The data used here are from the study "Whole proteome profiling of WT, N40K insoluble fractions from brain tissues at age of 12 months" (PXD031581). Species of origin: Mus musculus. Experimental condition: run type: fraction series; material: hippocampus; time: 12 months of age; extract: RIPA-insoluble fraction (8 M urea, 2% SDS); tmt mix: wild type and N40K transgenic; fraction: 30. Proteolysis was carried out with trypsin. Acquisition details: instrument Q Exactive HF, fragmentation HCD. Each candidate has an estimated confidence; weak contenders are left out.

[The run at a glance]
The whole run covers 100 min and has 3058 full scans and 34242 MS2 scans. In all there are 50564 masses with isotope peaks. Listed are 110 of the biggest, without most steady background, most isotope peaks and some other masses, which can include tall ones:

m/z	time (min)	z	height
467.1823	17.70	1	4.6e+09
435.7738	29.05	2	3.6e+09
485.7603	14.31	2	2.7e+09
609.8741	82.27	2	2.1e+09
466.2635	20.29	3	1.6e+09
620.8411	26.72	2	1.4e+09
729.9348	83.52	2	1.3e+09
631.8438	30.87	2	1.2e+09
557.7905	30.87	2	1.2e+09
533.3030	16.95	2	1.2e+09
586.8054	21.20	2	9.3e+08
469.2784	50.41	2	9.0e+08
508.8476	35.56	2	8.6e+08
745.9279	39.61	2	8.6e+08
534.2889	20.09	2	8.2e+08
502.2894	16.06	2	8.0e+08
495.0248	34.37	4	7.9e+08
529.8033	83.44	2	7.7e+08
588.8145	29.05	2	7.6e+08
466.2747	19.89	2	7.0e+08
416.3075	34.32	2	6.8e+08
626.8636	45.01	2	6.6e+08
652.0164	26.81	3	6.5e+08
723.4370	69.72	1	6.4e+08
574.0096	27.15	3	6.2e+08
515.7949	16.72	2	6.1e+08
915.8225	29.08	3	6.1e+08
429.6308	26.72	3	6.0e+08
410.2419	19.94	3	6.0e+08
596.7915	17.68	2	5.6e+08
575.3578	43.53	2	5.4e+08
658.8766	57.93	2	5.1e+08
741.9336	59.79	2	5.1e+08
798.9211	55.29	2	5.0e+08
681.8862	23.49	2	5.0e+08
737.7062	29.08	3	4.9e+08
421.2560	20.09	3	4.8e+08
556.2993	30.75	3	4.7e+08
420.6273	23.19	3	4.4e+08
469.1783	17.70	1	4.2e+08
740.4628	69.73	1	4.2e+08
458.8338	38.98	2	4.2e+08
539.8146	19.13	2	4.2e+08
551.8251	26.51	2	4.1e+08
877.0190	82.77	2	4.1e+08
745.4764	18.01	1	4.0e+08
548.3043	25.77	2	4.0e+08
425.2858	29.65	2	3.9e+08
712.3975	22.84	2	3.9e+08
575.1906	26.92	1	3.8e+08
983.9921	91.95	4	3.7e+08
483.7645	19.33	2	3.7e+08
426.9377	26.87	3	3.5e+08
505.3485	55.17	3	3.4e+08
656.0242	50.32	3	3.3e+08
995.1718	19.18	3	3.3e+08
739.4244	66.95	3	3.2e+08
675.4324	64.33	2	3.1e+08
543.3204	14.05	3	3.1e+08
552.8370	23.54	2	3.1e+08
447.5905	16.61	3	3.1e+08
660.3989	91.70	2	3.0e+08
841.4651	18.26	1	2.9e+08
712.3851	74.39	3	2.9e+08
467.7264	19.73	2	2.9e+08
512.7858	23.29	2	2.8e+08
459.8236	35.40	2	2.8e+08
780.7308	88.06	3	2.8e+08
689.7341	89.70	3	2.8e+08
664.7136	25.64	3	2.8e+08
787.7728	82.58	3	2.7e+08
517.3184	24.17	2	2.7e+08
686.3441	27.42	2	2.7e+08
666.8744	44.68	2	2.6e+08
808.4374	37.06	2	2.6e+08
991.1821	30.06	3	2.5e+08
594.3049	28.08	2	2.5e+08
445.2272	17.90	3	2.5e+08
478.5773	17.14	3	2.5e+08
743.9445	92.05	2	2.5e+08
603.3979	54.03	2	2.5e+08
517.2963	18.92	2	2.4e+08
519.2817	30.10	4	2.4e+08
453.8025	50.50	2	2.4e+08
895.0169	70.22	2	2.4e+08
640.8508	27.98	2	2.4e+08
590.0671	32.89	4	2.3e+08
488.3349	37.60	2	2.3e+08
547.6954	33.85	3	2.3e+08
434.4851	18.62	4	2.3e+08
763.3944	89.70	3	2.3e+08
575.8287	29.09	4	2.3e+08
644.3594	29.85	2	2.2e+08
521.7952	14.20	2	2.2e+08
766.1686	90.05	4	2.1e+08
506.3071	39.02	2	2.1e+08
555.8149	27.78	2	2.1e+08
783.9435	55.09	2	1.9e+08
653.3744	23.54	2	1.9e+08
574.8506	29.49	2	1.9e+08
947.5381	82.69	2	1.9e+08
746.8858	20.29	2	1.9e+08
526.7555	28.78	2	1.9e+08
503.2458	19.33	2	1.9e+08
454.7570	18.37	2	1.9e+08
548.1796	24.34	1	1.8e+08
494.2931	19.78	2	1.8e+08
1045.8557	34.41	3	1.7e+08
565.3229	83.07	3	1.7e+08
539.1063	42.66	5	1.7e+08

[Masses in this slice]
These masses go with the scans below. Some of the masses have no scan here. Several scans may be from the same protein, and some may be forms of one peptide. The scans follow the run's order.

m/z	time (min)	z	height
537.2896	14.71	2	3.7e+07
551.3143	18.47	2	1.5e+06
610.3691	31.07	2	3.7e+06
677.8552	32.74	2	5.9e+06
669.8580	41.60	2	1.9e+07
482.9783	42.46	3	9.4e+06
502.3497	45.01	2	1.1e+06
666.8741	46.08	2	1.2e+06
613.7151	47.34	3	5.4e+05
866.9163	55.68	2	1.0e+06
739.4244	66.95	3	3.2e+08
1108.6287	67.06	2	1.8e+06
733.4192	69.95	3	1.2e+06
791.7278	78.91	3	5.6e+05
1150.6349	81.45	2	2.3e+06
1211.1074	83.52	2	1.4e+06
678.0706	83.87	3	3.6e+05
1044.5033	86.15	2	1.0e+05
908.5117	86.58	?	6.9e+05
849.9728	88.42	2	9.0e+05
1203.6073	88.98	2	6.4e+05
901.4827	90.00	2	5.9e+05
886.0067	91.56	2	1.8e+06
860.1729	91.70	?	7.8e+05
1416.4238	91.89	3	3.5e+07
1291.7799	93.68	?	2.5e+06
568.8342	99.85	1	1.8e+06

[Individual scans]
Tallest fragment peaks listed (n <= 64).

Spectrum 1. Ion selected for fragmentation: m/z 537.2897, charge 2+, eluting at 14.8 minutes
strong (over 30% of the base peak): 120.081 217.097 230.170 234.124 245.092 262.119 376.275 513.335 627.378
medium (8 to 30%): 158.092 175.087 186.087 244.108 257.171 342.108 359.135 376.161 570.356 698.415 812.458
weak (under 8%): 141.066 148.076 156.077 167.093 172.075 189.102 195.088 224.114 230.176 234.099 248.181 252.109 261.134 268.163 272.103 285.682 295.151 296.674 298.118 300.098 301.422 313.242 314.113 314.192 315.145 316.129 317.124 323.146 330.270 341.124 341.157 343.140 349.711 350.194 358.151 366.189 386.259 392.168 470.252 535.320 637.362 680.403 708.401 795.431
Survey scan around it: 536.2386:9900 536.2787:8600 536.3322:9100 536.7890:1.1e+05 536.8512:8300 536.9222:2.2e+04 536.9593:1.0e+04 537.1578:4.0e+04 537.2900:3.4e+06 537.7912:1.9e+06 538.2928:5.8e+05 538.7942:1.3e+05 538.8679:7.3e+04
Candidates:
1. NFNAGGHK[TMT6plex] (firm)
Annotation:
m/z 120.081: imm F
m/z 158.092: int. NA-CO
m/z 167.093: int. GH-CO
m/z 186.087: int. NA
m/z 195.088: int. GH
m/z 230.170: tag ion
m/z 234.124: a2+
m/z 244.108: b2-H2O+
m/z 245.092: b2-NH3+
m/z 252.109: int. GGH
m/z 262.119: b2+
m/z 314.192: y4++
m/z 323.146: int. AGGH
m/z 349.711: y5++
m/z 358.151: b3-H2O+
m/z 359.135: b3-NH3+
m/z 376.161: b3+
m/z 376.275: y1+
m/z 513.335: y2+
m/z 570.356: y3+
m/z 627.378: y4+
m/z 698.415: y5+
m/z 795.431: y6-NH3+
m/z 812.458: y6+

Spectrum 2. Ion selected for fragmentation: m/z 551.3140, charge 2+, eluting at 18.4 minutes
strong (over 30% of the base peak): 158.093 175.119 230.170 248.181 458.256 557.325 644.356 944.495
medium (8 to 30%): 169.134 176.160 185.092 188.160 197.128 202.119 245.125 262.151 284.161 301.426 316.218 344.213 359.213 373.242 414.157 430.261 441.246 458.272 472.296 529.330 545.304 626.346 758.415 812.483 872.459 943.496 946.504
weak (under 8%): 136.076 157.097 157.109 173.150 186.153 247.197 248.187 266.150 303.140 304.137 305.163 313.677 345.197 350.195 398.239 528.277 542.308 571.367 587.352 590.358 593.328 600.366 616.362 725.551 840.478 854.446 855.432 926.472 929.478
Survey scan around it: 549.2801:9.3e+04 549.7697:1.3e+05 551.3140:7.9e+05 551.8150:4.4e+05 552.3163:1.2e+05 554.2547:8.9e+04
Candidates:
1. [TMT6plex]-NNVSPVSR (firm)
Annotation:
m/z 157.097: int. SP-CO
m/z 157.109: y1-H2O+
m/z 158.093: y1-NH3+
m/z 169.134: int. PV-CO
m/z 175.119: y1+
m/z 185.092: int. SP
m/z 197.128: int. PV
m/z 230.170: tag ion
m/z 245.125: y2-NH3+
m/z 262.151: y2+
m/z 266.150: int. VSP-H2O
m/z 284.161: int. VSP
m/z 316.218: a1+
m/z 344.213: b1+
m/z 430.261: a2+
m/z 441.246: y4-NH3+
m/z 458.256: b2+
m/z 458.272: y4+
m/z 528.277: y5-NH3+
m/z 529.330: a3+
m/z 542.308: precursor-H2O++
m/z 545.304: y5+
m/z 557.325: b3+
m/z 616.362: a4+
m/z 626.346: b4-H2O+
m/z 644.356: b4+
m/z 758.415: y7+
m/z 812.483: a6+
m/z 840.478: b6+

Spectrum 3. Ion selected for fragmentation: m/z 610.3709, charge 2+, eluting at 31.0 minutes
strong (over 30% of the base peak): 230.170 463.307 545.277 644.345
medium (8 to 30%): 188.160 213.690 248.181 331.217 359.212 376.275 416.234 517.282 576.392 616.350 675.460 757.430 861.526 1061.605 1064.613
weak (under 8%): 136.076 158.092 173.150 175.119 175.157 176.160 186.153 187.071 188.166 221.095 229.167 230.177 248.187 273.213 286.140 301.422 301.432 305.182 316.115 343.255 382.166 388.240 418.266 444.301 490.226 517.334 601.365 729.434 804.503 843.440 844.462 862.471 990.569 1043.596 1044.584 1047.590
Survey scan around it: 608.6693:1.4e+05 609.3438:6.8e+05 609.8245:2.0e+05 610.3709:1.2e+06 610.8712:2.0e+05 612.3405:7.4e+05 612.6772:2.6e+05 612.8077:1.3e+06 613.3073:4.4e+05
Candidates:
1. [TMT6plex]-EGEVISK[TMT6plex] (firm)
Annotation:
m/z 187.071: int. GE
m/z 230.170: tag ion
m/z 286.140: int. GEV
m/z 331.217: a1+
m/z 359.212: b1+
m/z 376.275: y1+
m/z 388.240: a2+
m/z 416.234: b2+
m/z 463.307: y2+
m/z 517.282: a3+
m/z 545.277: b3+
m/z 576.392: y3+
m/z 601.365: precursor-H2O++
m/z 616.350: a4+
m/z 644.345: b4+
m/z 675.460: y4+
m/z 729.434: a5+
m/z 757.430: b5+
m/z 804.503: y5+
m/z 844.462: b6+
m/z 861.526: y6+

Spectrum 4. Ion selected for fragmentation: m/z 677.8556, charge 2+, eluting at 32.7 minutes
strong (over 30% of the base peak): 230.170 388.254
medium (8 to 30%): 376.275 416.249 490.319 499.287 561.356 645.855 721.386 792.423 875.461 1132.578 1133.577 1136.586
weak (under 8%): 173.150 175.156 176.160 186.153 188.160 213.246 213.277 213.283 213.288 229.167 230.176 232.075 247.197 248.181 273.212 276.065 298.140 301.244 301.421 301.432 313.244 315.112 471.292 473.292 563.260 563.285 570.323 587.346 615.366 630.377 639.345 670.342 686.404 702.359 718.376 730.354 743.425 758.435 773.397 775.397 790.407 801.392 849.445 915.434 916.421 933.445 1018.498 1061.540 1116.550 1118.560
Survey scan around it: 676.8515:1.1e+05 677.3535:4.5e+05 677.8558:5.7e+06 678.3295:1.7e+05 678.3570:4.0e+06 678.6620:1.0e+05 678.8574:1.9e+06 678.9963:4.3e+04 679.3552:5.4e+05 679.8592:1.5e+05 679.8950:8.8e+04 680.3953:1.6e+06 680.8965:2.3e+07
Candidates:
1. [TMT6plex]-WM[Oxidation]AC[Carbamidomethyl]ANK[TMT6plex] (firm)
Annotation:
m/z 230.170: tag ion
m/z 376.275: y1+
m/z 388.254: a1+
m/z 416.249: b1+
m/z 473.292: y2-NH3+
m/z 490.319: y2+
m/z 499.287: b2-CH4SO+
m/z 561.356: y3+
m/z 563.285: b2+
m/z 570.323: b3-CH4SO+
m/z 645.855: precursor-CH4SO++
m/z 721.386: y4+
m/z 730.354: b4-CH4SO+
m/z 775.397: y5-NH3+
m/z 792.423: y5+
m/z 801.392: b5-CH4SO+
m/z 875.461: y6-CH4SO+
m/z 915.434: b6-CH4SO+

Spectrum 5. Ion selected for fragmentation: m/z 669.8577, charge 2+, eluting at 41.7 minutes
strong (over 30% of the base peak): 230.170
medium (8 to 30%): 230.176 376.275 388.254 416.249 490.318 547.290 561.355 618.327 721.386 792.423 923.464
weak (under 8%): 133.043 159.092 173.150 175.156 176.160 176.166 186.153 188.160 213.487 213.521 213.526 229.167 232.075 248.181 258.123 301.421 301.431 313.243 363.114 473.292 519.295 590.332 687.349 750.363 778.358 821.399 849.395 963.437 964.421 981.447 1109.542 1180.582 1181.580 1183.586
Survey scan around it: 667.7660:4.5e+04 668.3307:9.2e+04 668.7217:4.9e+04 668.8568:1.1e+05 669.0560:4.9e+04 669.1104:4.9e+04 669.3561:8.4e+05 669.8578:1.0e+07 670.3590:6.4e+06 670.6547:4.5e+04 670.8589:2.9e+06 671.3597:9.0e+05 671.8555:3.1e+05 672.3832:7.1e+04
Relative to scan 4, the neutral mass is about 16.00 Da lighter. Shared peaks include scan 4's b1+, y1+, y2+, y3+, y4+ and y5+. Shifted by that mass: that scan's b2+ to 547.290.
Candidates:
1. [TMT6plex]-WMAC[Carbamidomethyl]ANK[TMT6plex] (firm)
Annotation:
m/z 133.043: imm C(cam)
m/z 159.092: imm W
m/z 230.170: tag ion
m/z 232.075: int. AC[Carbamidomethyl]
m/z 363.114: int. MAC[Carbamidomethyl]
m/z 376.275: y1+
m/z 388.254: a1+
m/z 416.249: b1+
m/z 473.292: y2-NH3+
m/z 490.318: y2+
m/z 519.295: a2+
m/z 547.290: b2+
m/z 561.355: y3+
m/z 590.332: a3+
m/z 618.327: b3+
m/z 721.386: y4+
m/z 750.363: a4+
m/z 778.358: b4+
m/z 792.423: y5+
m/z 821.399: a5+
m/z 849.395: b5+
m/z 923.464: y6+
m/z 963.437: b6+

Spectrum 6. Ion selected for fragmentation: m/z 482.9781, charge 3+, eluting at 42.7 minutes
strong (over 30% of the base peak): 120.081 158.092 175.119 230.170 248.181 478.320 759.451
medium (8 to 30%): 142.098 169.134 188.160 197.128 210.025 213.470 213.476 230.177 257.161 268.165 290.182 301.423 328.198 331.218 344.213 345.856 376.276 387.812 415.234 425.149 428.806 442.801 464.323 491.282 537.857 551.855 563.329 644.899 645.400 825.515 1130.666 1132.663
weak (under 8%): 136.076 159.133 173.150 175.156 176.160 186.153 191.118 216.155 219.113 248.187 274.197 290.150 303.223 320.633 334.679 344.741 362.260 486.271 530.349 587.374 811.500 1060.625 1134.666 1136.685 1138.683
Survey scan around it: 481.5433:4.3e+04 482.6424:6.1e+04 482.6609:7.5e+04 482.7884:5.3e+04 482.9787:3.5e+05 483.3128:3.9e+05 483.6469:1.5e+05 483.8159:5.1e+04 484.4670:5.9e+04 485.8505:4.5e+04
Candidates:
1. [TMT6plex]-TK[TMT6plex]PVAFAVR (firm)
Annotation:
m/z 120.081: imm F
m/z 158.092: y1-NH3+
m/z 175.119: y1+
m/z 230.170: tag ion
m/z 257.161: y2-NH3+
m/z 268.165: int. PVA
m/z 290.150: int. AFA
m/z 303.223: a1+
m/z 328.198: y3-NH3+
m/z 331.218: b1+
m/z 344.741: b2++
m/z 415.234: int. PVAF
m/z 442.801: b4++
m/z 478.320: b5++
m/z 486.271: int. PVAFA
m/z 551.855: b6++
m/z 563.329: y5+
m/z 587.374: b7++
m/z 759.451: y7+

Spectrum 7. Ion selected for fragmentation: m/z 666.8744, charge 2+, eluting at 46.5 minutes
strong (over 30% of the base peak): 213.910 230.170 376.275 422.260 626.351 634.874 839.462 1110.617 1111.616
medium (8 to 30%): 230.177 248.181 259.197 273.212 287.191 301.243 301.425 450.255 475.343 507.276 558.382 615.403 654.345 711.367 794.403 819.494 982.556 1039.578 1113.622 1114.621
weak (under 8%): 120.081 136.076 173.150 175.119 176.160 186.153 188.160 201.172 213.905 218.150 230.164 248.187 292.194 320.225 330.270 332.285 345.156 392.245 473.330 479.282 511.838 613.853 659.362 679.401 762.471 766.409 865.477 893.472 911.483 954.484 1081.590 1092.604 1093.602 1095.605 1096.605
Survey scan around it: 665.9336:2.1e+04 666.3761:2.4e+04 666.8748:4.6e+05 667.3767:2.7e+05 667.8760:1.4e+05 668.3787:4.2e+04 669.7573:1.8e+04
Candidates:
1. [TMT6plex]-GYGFGM[Oxidation]VK[TMT6plex] (firm)
Annotation:
m/z 120.081: imm F
m/z 136.076: imm Y
m/z 230.170: tag ion
m/z 259.197: a1+
m/z 287.191: b1+
m/z 376.275: y1+
m/z 422.260: a2+
m/z 450.255: b2+
m/z 475.343: y2+
m/z 479.282: a3+
m/z 507.276: b3+
m/z 558.382: y3-CH4SO+
m/z 615.403: y4-CH4SO+
m/z 626.351: a4+
m/z 634.874: precursor-CH4SO++
m/z 654.345: b4+
m/z 679.401: y4+
m/z 711.367: b5+
m/z 762.471: y5-CH4SO+
m/z 794.403: b6-CH4SO+
m/z 819.494: y6-CH4SO+
m/z 893.472: b7-CH4SO+
m/z 982.556: y7-CH4SO+

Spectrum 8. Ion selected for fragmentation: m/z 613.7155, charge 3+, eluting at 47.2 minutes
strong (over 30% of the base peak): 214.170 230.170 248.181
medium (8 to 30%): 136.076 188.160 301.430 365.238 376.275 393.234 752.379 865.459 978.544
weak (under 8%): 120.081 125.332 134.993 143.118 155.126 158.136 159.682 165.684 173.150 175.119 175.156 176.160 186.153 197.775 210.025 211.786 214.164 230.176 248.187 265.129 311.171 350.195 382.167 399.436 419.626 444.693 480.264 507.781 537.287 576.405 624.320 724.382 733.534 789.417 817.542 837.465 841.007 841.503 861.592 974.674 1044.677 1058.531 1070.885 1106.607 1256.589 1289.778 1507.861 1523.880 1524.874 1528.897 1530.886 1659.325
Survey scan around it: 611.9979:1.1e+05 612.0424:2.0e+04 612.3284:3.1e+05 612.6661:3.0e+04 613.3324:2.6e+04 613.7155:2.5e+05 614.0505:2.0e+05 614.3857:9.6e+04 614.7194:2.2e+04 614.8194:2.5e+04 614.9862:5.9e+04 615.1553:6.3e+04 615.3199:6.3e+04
Candidates:
1. [TMT6plex]-YSGSQLLQK[TMT6plex]K[TMT6plex] (firm)
Annotation:
m/z 136.076: imm Y
m/z 230.170: tag ion
m/z 365.238: a1+
m/z 376.275: y1+
m/z 393.234: b1+
m/z 480.264: b2+
m/z 537.287: b3+
m/z 624.320: b4+
m/z 724.382: a5+
m/z 733.534: y2+
m/z 752.379: b5+
m/z 837.465: a6+
m/z 861.592: y3+
m/z 865.459: b6+
m/z 974.674: y4+
m/z 978.544: b7+
m/z 1106.607: b8+

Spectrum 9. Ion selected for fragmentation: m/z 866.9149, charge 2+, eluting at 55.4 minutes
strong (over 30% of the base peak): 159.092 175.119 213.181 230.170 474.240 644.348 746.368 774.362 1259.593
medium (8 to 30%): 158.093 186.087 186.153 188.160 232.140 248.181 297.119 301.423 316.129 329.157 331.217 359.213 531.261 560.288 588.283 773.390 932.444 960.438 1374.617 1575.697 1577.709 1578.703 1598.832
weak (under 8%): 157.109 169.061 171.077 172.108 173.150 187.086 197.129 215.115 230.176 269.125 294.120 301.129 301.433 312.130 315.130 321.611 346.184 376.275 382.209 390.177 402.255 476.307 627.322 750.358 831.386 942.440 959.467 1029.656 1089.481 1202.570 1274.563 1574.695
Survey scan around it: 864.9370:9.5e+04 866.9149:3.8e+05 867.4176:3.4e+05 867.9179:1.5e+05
Candidates:
1. [TMT6plex]-EDGGWWEGQINGR (firm)
Annotation:
m/z 157.109: y1-H2O+
m/z 158.093: y1-NH3+
m/z 159.092: imm W
m/z 175.119: y1+
m/z 186.087: int. GQ
m/z 215.115: y2-NH3+
m/z 230.170: tag ion
m/z 232.140: y2+
m/z 297.119: int. EGQ-H2O
m/z 301.129: int. GGW
m/z 315.130: int. EGQ
m/z 316.129: int. WE
m/z 329.157: y3-NH3+
m/z 331.217: a1+
m/z 346.184: y3+
m/z 359.213: b1+
m/z 474.240: b2+
m/z 531.261: b3+
m/z 560.288: a4+
m/z 588.283: b4+
m/z 627.322: y6-NH3+
m/z 644.348: y6+
m/z 746.368: a5+
m/z 773.390: y7+
m/z 774.362: b5+
m/z 932.444: a6+
m/z 942.440: b6-H2O+
m/z 959.467: y8+
m/z 960.438: b6+
m/z 1089.481: b7+
m/z 1202.570: y10+
m/z 1259.593: y11+
m/z 1274.563: b9+
m/z 1374.617: y12+

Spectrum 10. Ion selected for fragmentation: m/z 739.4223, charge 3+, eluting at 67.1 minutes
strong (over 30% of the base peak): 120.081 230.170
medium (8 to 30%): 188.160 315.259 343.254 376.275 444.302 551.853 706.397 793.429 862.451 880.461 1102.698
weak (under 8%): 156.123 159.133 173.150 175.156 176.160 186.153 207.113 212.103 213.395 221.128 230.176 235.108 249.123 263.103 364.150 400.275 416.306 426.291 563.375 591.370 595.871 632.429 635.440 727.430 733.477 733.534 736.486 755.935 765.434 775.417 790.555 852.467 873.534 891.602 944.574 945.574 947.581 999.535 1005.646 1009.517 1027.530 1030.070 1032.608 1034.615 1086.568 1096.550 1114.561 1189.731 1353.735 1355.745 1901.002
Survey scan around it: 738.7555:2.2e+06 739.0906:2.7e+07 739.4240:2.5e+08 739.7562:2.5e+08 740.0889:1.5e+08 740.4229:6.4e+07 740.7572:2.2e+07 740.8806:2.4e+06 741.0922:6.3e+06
Candidates:
1. [TMT6plex]-LTFDSSFSPNTGK[TMT6plex]K[TMT6plex] (firm)
Annotation:
m/z 120.081: imm F
m/z 207.113: int. SF-CO
m/z 212.103: int. PN
m/z 221.128: int. TF-CO
m/z 230.170: tag ion
m/z 235.108: int. SF
m/z 249.123: int. TF
m/z 263.103: int. FD
m/z 315.259: a1+
m/z 343.254: b1+
m/z 364.150: int. TFD
m/z 376.275: y1+
m/z 416.306: a2+
m/z 426.291: b2-H2O+
m/z 444.302: b2+
m/z 551.853: y6++
m/z 563.375: a3+
m/z 591.370: b3+
m/z 706.397: b4+
m/z 727.430: int. PNTGK[TMT6plex]
m/z 733.534: y2+
m/z 755.935: y10++
m/z 765.434: a5+
m/z 775.417: b5-H2O+
m/z 790.555: y3+
m/z 793.429: b5+
m/z 852.467: a6+
m/z 862.451: b6-H2O+
m/z 880.461: b6+
m/z 891.602: y4+
m/z 999.535: a7+
m/z 1005.646: y5+
m/z 1009.517: b7-H2O+
m/z 1027.530: b7+
m/z 1086.568: a8+
m/z 1096.550: b8-H2O+
m/z 1102.698: y6+
m/z 1114.561: b8+
m/z 1189.731: y7+

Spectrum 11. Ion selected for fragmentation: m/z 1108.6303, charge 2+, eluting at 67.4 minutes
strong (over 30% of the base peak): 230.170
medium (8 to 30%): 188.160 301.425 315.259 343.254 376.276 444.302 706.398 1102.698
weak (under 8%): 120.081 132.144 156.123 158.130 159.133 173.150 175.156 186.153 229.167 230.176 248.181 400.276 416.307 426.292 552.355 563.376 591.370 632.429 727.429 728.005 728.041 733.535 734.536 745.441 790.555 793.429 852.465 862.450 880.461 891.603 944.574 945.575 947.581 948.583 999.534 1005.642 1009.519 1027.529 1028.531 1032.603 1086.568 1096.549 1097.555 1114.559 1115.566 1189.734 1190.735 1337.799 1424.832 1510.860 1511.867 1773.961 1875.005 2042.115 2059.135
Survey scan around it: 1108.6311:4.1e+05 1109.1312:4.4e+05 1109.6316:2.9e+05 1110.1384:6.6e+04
Same neutral mass as scan 10, in a different charge state and at about the same time. Shared peaks include scan 10's b8+, y1+, y2+, y3+, y4+, y5+, y6+ and y7+.
Candidates:
1. [TMT6plex]-LTFDSSFSPNTGK[TMT6plex]K[TMT6plex] (firm)
Annotation:
m/z 120.081: imm F
m/z 230.170: tag ion
m/z 315.259: a1+
m/z 343.254: b1+
m/z 376.276: y1+
m/z 416.307: a2+
m/z 426.292: b2-H2O+
m/z 444.302: b2+
m/z 563.376: a3+
m/z 591.370: b3+
m/z 706.398: b4+
m/z 727.429: int. PNTGK[TMT6plex]
m/z 733.535: y2+
m/z 790.555: y3+
m/z 793.429: b5+
m/z 852.465: a6+
m/z 862.450: b6-H2O+
m/z 880.461: b6+
m/z 891.603: y4+
m/z 999.534: a7+
m/z 1005.642: y5+
m/z 1009.519: b7-H2O+
m/z 1027.529: b7+
m/z 1028.531: b7+ M+1
m/z 1086.568: a8+
m/z 1096.549: b8-H2O+
m/z 1097.555: b8-H2O+ M+1
m/z 1102.698: y6+
m/z 1114.559: b8+
m/z 1189.734: y7+
m/z 1190.735: y7+ M+1
m/z 1510.860: y10+

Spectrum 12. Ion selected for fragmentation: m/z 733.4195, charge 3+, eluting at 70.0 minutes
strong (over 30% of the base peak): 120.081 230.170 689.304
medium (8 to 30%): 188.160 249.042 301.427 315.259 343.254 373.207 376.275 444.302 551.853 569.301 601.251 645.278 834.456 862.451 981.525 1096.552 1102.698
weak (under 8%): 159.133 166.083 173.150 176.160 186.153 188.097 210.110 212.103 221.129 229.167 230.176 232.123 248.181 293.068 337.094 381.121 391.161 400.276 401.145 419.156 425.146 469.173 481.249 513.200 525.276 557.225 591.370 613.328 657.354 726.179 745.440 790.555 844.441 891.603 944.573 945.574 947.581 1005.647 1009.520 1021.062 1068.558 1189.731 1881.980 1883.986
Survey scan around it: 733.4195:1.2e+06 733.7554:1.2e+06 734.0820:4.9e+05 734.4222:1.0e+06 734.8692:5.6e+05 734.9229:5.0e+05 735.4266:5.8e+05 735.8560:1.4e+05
Relative to scan 10, the neutral mass is about 18.01 Da lighter. Shared peaks include that scan's b3+, y1+, y3+, y4+, y5+, y6+, y6++ and y7+. Shifted by that mass: that scan's b6+ to 862.451, b7+ to 1009.520, b8+ to 1096.552.
Candidates:
1. [TMT6plex]-LTFD[Dehydrated]SSFSPNTGK[TMT6plex]K[TMT6plex] (tentative)
2. [TMT6plex]-LTFDS[Dehydrated]SFSPNTGK[TMT6plex]K[TMT6plex] (speculative)
3. [TMT6plex]-LTFDSS[Dehydrated]FSPNTGK[TMT6plex]K[TMT6plex] (speculative)
Annotation, taking the likeliest candidate:
m/z 120.081: imm F
m/z 230.170: tag ion
m/z 315.259: a1+
m/z 343.254: b1+
m/z 376.275: y1+
m/z 419.156: int. FD[Dehydrated]SS
m/z 444.302: b2+
m/z 551.853: y6++
m/z 591.370: b3+
m/z 790.555: y3+
m/z 834.456: a6+
m/z 844.441: b6-H2O+
m/z 862.451: b6+
m/z 891.603: y4+
m/z 981.525: a7+
m/z 1005.647: y5+
m/z 1009.520: b7+
m/z 1068.558: a8+
m/z 1096.552: b8+
m/z 1102.698: y6+
m/z 1189.731: y7+

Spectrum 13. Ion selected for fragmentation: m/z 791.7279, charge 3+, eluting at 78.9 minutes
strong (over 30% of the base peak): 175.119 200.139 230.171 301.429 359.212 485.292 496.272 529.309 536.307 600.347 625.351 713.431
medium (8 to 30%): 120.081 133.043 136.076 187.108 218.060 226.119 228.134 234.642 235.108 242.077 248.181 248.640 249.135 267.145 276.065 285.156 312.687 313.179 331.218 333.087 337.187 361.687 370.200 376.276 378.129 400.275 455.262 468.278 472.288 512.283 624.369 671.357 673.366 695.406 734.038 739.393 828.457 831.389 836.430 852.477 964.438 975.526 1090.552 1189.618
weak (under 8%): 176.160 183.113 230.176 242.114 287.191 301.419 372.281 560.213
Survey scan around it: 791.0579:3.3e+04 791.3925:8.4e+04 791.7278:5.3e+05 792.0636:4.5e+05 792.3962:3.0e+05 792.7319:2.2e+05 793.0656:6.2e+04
Candidates: not identified

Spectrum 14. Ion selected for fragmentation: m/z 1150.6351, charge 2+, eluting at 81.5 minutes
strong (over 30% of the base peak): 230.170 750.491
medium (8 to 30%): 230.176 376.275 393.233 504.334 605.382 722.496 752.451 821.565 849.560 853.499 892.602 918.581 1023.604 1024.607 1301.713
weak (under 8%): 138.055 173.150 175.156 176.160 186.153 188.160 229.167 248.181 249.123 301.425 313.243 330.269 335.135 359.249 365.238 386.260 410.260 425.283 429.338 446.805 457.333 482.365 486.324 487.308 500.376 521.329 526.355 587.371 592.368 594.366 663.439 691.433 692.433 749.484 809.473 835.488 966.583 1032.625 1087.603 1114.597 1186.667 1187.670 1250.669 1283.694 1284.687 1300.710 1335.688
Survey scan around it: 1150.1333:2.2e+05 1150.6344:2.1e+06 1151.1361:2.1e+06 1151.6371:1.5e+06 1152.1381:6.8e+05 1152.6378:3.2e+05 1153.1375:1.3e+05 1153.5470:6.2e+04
Candidates:
1. [TMT6plex]-YK[TMT6plex]VC[Trioxidation]NYGLTFTQK[TMT6plex] (good)
Annotation:
m/z 230.170: tag ion
m/z 249.123: int. TF
m/z 335.135: int. NYG
m/z 359.249: y1-NH3+
m/z 365.238: a1+
m/z 376.275: y1+
m/z 393.233: b1+
m/z 429.338: int. K[TMT6plex]V-CO
m/z 457.333: int. K[TMT6plex]V
m/z 486.324: y2-H2O+
m/z 487.308: y2-NH3+
m/z 504.334: y2+
m/z 587.371: y3-H2O+
m/z 605.382: y3+
m/z 722.496: a2+
m/z 750.491: b2+
m/z 752.451: y4+
m/z 821.565: a3+
m/z 835.488: y5-H2O+
m/z 849.560: b3+
m/z 853.499: y5+
m/z 966.583: y6+
m/z 1023.604: y7+
m/z 1024.607: y7+ M+1
m/z 1114.597: b5+
m/z 1186.667: y8+
m/z 1187.670: y8+ M+1
m/z 1283.694: y9-NH3+
m/z 1284.687: y9-NH3+ M+1
m/z 1300.710: y9+
m/z 1301.713: y9+ M+1

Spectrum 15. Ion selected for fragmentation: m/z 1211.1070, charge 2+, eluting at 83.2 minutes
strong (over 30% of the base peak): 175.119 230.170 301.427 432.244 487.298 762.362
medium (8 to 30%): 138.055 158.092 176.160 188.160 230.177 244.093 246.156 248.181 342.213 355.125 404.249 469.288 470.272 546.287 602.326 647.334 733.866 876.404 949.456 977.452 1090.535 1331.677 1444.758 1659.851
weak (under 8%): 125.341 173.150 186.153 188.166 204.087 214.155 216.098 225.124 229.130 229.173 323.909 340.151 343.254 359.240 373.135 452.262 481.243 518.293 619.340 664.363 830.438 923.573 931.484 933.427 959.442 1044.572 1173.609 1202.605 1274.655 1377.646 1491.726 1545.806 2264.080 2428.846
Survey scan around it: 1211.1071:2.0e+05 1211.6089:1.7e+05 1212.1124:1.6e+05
Candidates:
1. [TMT6plex]-W[Oxidation]NTDNTLGTEITVEDQLAR (good)
Annotation:
m/z 158.092: y1-NH3+
m/z 175.119: y1+
m/z 216.098: int. NT
m/z 229.130: y2-NH3+
m/z 230.170: tag ion
m/z 244.093: int. DQ
m/z 246.156: y2+
m/z 342.213: y3-NH3+
m/z 355.125: int. EDQ-H2O
m/z 359.240: y3+
m/z 373.135: int. EDQ
m/z 404.249: a1+
m/z 432.244: b1+
m/z 469.288: y4-H2O+
m/z 470.272: y4-NH3+
m/z 487.298: y4+
m/z 518.293: a2+
m/z 546.287: b2+
m/z 602.326: y5+
m/z 619.340: a3+
m/z 647.334: b3+
m/z 762.362: b4+
m/z 830.438: y7+
m/z 876.404: b5+
m/z 931.484: y8+
m/z 949.456: a6+
m/z 959.442: b6-H2O+
m/z 977.452: b6+
m/z 1044.572: y9+
m/z 1090.535: b7+
m/z 1173.609: y10+
m/z 1274.655: y11+
m/z 1331.677: y12+
m/z 1377.646: b10+
m/z 1444.758: y13+
m/z 1545.806: y14+
m/z 1659.851: y15+

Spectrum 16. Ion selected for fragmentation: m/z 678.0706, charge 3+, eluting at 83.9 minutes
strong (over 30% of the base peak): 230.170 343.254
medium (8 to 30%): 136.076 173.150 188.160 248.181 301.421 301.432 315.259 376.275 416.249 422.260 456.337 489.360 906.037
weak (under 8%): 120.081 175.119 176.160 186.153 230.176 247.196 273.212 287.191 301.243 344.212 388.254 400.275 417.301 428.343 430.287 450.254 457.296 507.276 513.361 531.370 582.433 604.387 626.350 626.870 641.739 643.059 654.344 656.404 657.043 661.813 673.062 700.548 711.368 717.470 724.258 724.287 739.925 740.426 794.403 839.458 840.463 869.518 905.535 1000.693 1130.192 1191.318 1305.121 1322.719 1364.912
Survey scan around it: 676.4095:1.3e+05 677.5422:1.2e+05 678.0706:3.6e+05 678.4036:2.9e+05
Candidates:
1. [TMT6plex]-GYGFGM[Oxidation]VK[TMT6plex]IDLK[TMT6plex] via the M+1 peak (firm)
Annotation:
m/z 120.081: imm F
m/z 136.076: imm Y
m/z 230.170: tag ion
m/z 287.191: b1+
m/z 376.275: y1+
m/z 422.260: a2+
m/z 450.254: b2+
m/z 489.360: y2+
m/z 507.276: b3+
m/z 604.387: y3+
m/z 626.350: a4+
m/z 654.344: b4+
m/z 656.404: precursor-CH4SO+++
m/z 711.368: b5+
m/z 717.470: y4+
m/z 794.403: b6-CH4SO+

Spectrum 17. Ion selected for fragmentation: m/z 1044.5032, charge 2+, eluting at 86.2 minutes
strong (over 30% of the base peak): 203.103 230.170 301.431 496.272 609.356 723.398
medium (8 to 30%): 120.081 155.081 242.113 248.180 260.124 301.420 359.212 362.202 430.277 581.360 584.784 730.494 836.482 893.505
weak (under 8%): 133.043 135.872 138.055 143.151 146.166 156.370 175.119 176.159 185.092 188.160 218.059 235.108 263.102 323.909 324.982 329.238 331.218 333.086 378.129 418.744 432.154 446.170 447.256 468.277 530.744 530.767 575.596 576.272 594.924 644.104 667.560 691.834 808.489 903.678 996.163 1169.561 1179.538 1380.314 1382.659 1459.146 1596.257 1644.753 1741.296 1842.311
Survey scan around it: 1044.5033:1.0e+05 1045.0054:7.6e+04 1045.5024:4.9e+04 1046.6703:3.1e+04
Candidates:
1. [TMT6plex]-EHINLGC[Carbamidomethyl]DVDFDIAGPS (firm)
Annotation:
m/z 120.081: imm F
m/z 133.043: imm C(cam)
m/z 155.081: int. GP
m/z 185.092: y2-H2O+
m/z 203.103: y2+
m/z 218.059: int. GC[Carbamidomethyl]
m/z 230.170: tag ion
m/z 235.108: int. DF-CO
m/z 242.113: y3-H2O+
m/z 260.124: y3+
m/z 263.102: int. DF
m/z 331.218: a1+
m/z 333.086: int. GC[Carbamidomethyl]D
m/z 359.212: b1+
m/z 378.129: int. DFD
m/z 432.154: int. GC[Carbamidomethyl]DV
m/z 446.170: int. LGC[Carbamidomethyl]D
m/z 468.277: a2+
m/z 496.272: b2+
m/z 576.272: b8-NH3++
m/z 581.360: a3+
m/z 584.784: b8++
m/z 609.356: b3+
m/z 691.834: b10++
m/z 723.398: b4+
m/z 808.489: a5+
m/z 836.482: b5+
m/z 893.505: b6+
m/z 1382.659: b10+
m/z 1644.753: b12+

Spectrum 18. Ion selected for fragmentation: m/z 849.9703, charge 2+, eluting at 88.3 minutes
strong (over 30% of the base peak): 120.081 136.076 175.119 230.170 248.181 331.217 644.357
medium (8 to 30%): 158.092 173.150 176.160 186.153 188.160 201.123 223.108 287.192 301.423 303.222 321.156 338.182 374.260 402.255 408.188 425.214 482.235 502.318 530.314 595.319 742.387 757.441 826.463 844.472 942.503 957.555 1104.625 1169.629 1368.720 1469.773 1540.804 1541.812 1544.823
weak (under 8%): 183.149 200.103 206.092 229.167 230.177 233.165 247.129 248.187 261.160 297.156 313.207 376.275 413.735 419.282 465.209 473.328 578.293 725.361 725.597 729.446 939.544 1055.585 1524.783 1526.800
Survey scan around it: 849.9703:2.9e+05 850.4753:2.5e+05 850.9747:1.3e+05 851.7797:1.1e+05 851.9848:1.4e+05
Candidates:
1. [TMT6plex]-TAQNLSIFLGSYR (firm)
Annotation:
m/z 120.081: imm F
m/z 136.076: imm Y
m/z 158.092: y1-NH3+
m/z 175.119: y1+
m/z 200.103: int. AQ
m/z 201.123: int. LS
m/z 230.170: tag ion
m/z 233.165: int. IF-CO
m/z 261.160: int. IF
m/z 303.222: a1+
m/z 321.156: y2-NH3+
m/z 331.217: b1+
m/z 338.182: y2+
m/z 374.260: a2+
m/z 402.255: b2+
m/z 408.188: y3-NH3+
m/z 425.214: y3+
m/z 465.209: y4-NH3+
m/z 482.235: y4+
m/z 502.318: a3+
m/z 530.314: b3+
m/z 578.293: y5-NH3+
m/z 595.319: y5+
m/z 644.357: b4+
m/z 725.361: y6-NH3+
m/z 729.446: a5+
m/z 742.387: y6+
m/z 757.441: b5+
m/z 826.463: b6-H2O+
m/z 844.472: b6+
m/z 939.544: b7-H2O+
m/z 942.503: y8+
m/z 957.555: b7+
m/z 1055.585: y9+
m/z 1104.625: b8+
m/z 1169.629: y10+
m/z 1368.720: y12+

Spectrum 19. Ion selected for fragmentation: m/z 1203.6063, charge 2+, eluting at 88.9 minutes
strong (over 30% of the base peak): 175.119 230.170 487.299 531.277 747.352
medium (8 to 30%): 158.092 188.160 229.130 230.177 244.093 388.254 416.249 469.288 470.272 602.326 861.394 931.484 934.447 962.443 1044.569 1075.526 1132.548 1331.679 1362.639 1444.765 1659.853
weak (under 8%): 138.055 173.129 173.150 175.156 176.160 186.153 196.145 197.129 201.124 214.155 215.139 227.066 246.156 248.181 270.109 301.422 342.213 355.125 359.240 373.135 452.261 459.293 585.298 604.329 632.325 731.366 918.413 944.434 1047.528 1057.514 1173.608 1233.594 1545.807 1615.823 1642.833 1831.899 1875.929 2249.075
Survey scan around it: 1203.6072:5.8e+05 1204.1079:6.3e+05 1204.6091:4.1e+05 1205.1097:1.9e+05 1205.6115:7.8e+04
Compared with scan 15, the neutral mass is about 15.00 Da lighter. Shared peaks include that scan's y5+, y8+, y9+, y10+, y12+, y13+, y14+ and y15+. Shifted by that mass: scan 15's b2+ to 531.277, b3+ to 632.325, b4+ to 747.352, b5+ to 861.394, b6+ to 962.443.
Candidates:
1. [TMT6plex]-WN[Deamidated]TDNTLGTEITVEDQLAR (firm)
Annotation:
m/z 158.092: y1-NH3+
m/z 173.129: int. TV-CO
m/z 175.119: y1+
m/z 197.129: int. TL-H2O
m/z 201.124: int. TV
m/z 215.139: int. TL
m/z 229.130: y2-NH3+
m/z 230.170: tag ion
m/z 244.093: int. DQ
m/z 246.156: y2+
m/z 342.213: y3-NH3+
m/z 355.125: int. EDQ-H2O
m/z 359.240: y3+
m/z 373.135: int. EDQ
m/z 388.254: a1+
m/z 416.249: b1+
m/z 469.288: y4-H2O+
m/z 470.272: y4-NH3+
m/z 487.299: y4+
m/z 531.277: b2+
m/z 585.298: y5-NH3+
m/z 602.326: y5+
m/z 604.329: a3+
m/z 632.325: b3+
m/z 731.366: y6+
m/z 747.352: b4+
m/z 861.394: b5+
m/z 931.484: y8+
m/z 934.447: a6+
m/z 944.434: b6-H2O+
m/z 962.443: b6+
m/z 1044.569: y9+
m/z 1047.528: a7+
m/z 1057.514: b7-H2O+
m/z 1075.526: b7+
m/z 1132.548: b8+
m/z 1173.608: y10+
m/z 1233.594: b9+
m/z 1331.679: y12+
m/z 1362.639: b10+
m/z 1444.765: y13+
m/z 1545.807: y14+
m/z 1642.833: y15-NH3+
m/z 1659.853: y15+
m/z 1875.929: y17+

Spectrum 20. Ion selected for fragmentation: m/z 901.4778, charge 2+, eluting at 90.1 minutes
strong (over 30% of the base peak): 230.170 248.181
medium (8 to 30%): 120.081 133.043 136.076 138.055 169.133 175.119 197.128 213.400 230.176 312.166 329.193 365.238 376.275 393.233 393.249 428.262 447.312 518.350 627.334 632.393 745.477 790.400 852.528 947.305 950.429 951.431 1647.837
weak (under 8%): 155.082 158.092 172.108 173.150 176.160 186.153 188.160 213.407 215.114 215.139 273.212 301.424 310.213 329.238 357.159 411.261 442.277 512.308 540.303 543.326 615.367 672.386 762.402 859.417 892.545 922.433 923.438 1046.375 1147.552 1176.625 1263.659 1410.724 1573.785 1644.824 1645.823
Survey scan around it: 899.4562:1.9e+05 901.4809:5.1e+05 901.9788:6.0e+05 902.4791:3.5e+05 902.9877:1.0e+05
Candidates:
1. [TMT6plex]-YFSYC[Carbamidomethyl]PVITIPGR (firm)
Annotation:
m/z 120.081: imm F
m/z 133.043: imm C(cam)
m/z 136.076: imm Y
m/z 158.092: y1-NH3+
m/z 175.119: y1+
m/z 215.114: y2-NH3+
m/z 230.170: tag ion
m/z 310.213: int. PVI
m/z 312.166: y3-NH3+
m/z 329.193: y3+
m/z 357.159: int. C[Carbamidomethyl]PV
m/z 365.238: a1+
m/z 393.233: b1+
m/z 411.261: int. PVIT
m/z 442.277: y4+
m/z 512.308: a2+
m/z 540.303: b2+
m/z 543.326: y5+
m/z 627.334: b3+
m/z 762.402: a4+
m/z 790.400: b4+
m/z 852.528: y8+
m/z 922.433: a5+
m/z 950.429: b5+
m/z 951.431: b5+ M+1

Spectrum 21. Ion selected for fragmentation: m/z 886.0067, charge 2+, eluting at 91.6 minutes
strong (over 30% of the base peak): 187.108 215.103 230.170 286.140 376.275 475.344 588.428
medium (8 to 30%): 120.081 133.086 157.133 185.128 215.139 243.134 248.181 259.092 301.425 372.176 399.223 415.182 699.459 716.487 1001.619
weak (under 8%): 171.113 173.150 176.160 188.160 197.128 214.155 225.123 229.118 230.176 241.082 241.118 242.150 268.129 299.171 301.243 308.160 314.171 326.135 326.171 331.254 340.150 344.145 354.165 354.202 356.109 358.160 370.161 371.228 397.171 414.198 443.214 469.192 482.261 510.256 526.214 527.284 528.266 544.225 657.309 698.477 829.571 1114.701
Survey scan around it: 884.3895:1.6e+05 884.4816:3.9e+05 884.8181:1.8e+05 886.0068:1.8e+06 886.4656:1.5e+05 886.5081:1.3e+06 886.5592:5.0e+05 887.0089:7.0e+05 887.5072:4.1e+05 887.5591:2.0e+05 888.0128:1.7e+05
Candidates:
1. DVAIEEIDGLQLVK[TMT6plex] (firm)
Annotation:
m/z 157.133: int. AI-CO
m/z 171.113: int. VA
m/z 185.128: int. AI
m/z 187.108: a2+
m/z 214.155: int. LQ-CO
m/z 215.103: b2+
m/z 215.139: int. IE-CO
m/z 225.123: int. IE-H2O
m/z 229.118: int. ID
m/z 230.170: tag ion
m/z 241.082: int. EE-H2O
m/z 242.150: int. LQ
m/z 243.134: int. IE
m/z 259.092: int. EE
m/z 268.129: b3-H2O+
m/z 286.140: b3+
m/z 299.171: int. GLQ
m/z 314.171: int. AIE
m/z 340.150: int. EID-H2O
m/z 354.165: int. IEE-H2O
m/z 358.160: int. EID
m/z 371.228: a4+
m/z 372.176: int. IEE
m/z 376.275: y1+
m/z 399.223: b4+
m/z 414.198: int. DGLQ
m/z 415.182: int. EIDG
m/z 443.214: int. AIEE
m/z 475.344: y2+
m/z 510.256: b5-H2O+
m/z 528.266: b5+
m/z 588.428: y3+
m/z 657.309: b6+
m/z 698.477: y4-H2O+
m/z 699.459: y4-NH3+
m/z 716.487: y4+
m/z 829.571: y5+
m/z 1001.619: y7+
m/z 1114.701: y8+

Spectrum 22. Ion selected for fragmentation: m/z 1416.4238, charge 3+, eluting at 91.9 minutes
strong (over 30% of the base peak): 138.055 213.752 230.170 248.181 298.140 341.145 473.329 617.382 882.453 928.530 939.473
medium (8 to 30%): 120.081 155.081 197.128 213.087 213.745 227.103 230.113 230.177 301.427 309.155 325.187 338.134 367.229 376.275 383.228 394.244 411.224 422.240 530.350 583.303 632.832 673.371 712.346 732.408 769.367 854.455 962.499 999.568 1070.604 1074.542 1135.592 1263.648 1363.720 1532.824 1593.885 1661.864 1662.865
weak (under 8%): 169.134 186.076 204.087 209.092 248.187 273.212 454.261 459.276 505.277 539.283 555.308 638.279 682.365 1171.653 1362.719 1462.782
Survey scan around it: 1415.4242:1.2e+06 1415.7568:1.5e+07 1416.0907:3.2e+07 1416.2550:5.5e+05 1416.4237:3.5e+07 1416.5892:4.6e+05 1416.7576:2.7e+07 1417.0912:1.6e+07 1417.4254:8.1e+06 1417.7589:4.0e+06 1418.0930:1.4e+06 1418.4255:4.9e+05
Candidates:
1. [TMT6plex]-HSEEGLGPVQVVAEIPDQPEALQPGPGITAAPVDSGPK[TMT6plex] via the M+2 peak (good)
2. [TMT6plex]-HSEEGLGPVQ[Deamidated]VVAEIPDQPEALQPGPGITAAPVDSGPK[TMT6plex] via the M+1 peak (speculative)
Annotation, taking the likeliest candidate:
m/z 230.170: tag ion
m/z 298.140: int. PEA
m/z 309.155: int. PGPG
m/z 325.187: int. PVQ
m/z 341.145: int. PDQ
m/z 367.229: b1+
m/z 376.275: y1+
m/z 411.224: int. AEIP
m/z 422.240: int. PGPGI
m/z 454.261: b2+
m/z 473.329: y2+
m/z 530.350: y3+
m/z 539.283: int. PEALQ
m/z 555.308: a3+
m/z 583.303: b3+
m/z 617.382: y4+
m/z 638.279: int. PDQPEA
m/z 712.346: b4+
m/z 732.408: y5+
m/z 769.367: b5+
m/z 854.455: a6+
m/z 882.453: b6+
m/z 928.530: y7+
m/z 939.473: b7+
m/z 999.568: y8+
m/z 1070.604: y9+
m/z 1135.592: b9+
m/z 1171.653: y10+
m/z 1263.648: b10+
m/z 1362.719: b11+
m/z 1363.720: b11+ M+1
m/z 1532.824: b13+
m/z 1661.864: b14+
m/z 1662.865: b14+ M+1

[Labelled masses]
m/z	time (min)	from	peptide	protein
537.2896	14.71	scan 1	NFNAGGHK[TMT6plex]	Vdac3
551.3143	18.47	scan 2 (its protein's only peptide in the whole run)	[TMT6plex]-NNVSPVSR	Map4k4 (rests on one peptide)
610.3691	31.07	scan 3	[TMT6plex]-EGEVISK[TMT6plex]	Cacnb2
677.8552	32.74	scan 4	[TMT6plex]-WM[Oxidation]AC[Carbamidomethyl]ANK[TMT6plex]	Cacna2d3
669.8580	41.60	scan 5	[TMT6plex]-WMAC[Carbamidomethyl]ANK[TMT6plex]	Cacna2d3
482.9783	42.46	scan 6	[TMT6plex]-TK[TMT6plex]PVAFAVR	Cacnb2 (or a close relative)
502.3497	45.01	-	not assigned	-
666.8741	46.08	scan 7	[TMT6plex]-GYGFGM[Oxidation]VK[TMT6plex]	Vdac3
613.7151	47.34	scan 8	[TMT6plex]-YSGSQLLQK[TMT6plex]K[TMT6plex]	Cacna2d3
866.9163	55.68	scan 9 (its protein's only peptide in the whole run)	[TMT6plex]-EDGGWWEGQINGR	Sh3kbp1 (rests on one peptide)
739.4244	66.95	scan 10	[TMT6plex]-LTFDSSFSPNTGK[TMT6plex]K[TMT6plex]	Vdac1
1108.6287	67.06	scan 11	[TMT6plex]-LTFDSSFSPNTGK[TMT6plex]K[TMT6plex]	Vdac1
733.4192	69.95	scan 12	[TMT6plex]-LTFD[Dehydrated]SSFSPNTGK[TMT6plex]K[TMT6plex] (site uncertain)	Vdac1
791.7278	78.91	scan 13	not assigned	-
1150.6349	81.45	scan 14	[TMT6plex]-YK[TMT6plex]VC[Trioxidation]NYGLTFTQK[TMT6plex]	Vdac3
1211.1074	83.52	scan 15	[TMT6plex]-W[Oxidation]NTDNTLGTEITVEDQLAR	Vdac1
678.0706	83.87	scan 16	[TMT6plex]-GYGFGM[Oxidation]VK[TMT6plex]IDLK[TMT6plex] via the M+1 peak	Vdac3
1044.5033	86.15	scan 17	[TMT6plex]-EHINLGC[Carbamidomethyl]DVDFDIAGPS	Vdac1
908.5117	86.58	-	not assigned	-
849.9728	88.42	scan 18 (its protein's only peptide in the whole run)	[TMT6plex]-TAQNLSIFLGSYR	Diaph2 (rests on one peptide)
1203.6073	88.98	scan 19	[TMT6plex]-WN[Deamidated]TDNTLGTEITVEDQLAR	Vdac1
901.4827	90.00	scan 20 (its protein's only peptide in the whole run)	[TMT6plex]-YFSYC[Carbamidomethyl]PVITIPGR	Dhx57 (rests on one peptide)
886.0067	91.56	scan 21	DVAIEEIDGLQLVK[TMT6plex]	Cacna2d3
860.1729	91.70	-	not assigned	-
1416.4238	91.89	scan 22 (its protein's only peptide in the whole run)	[TMT6plex]-HSEEGLGPVQVVAEIPDQPEALQPGPGITAAPVDSGPK[TMT6plex] via the M+2 peak	Prrt2 (rests on one peptide)
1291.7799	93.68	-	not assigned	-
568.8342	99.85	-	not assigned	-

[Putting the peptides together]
- Scans 1, 7, 14 and 16: 4 peptides of Non-selective voltage-gated ion channel VDAC3 (Vdac3, Q60931). These scans cover residues 21-32, 62-74 and 267-274 of its 283 residues.
- Scans 3 and 6: 2 peptides of Voltage-dependent L-type calcium channel subunit beta-2 (Cacnb2, Q8CC27). These scans cover residues 108-116 and 633-639 of its 655 residues. 1 of the peptides could also come from a close relative.
- Scans 4, 5, 8 and 21: 3 peptides of Voltage-dependent calcium channel subunit alpha-2/delta-3 (Cacna2d3, Q9Z1L5). These scans cover residues 60-69, 76-89 and 409-415 of its 1091 residues.
- Scans 10, 11, 12, 15, 17 and 19: 3 peptides of Non-selective voltage-gated ion channel VDAC1 (Vdac1, Q60932). These scans cover residues 88-106, 110-123 and 134-150 of its 296 residues.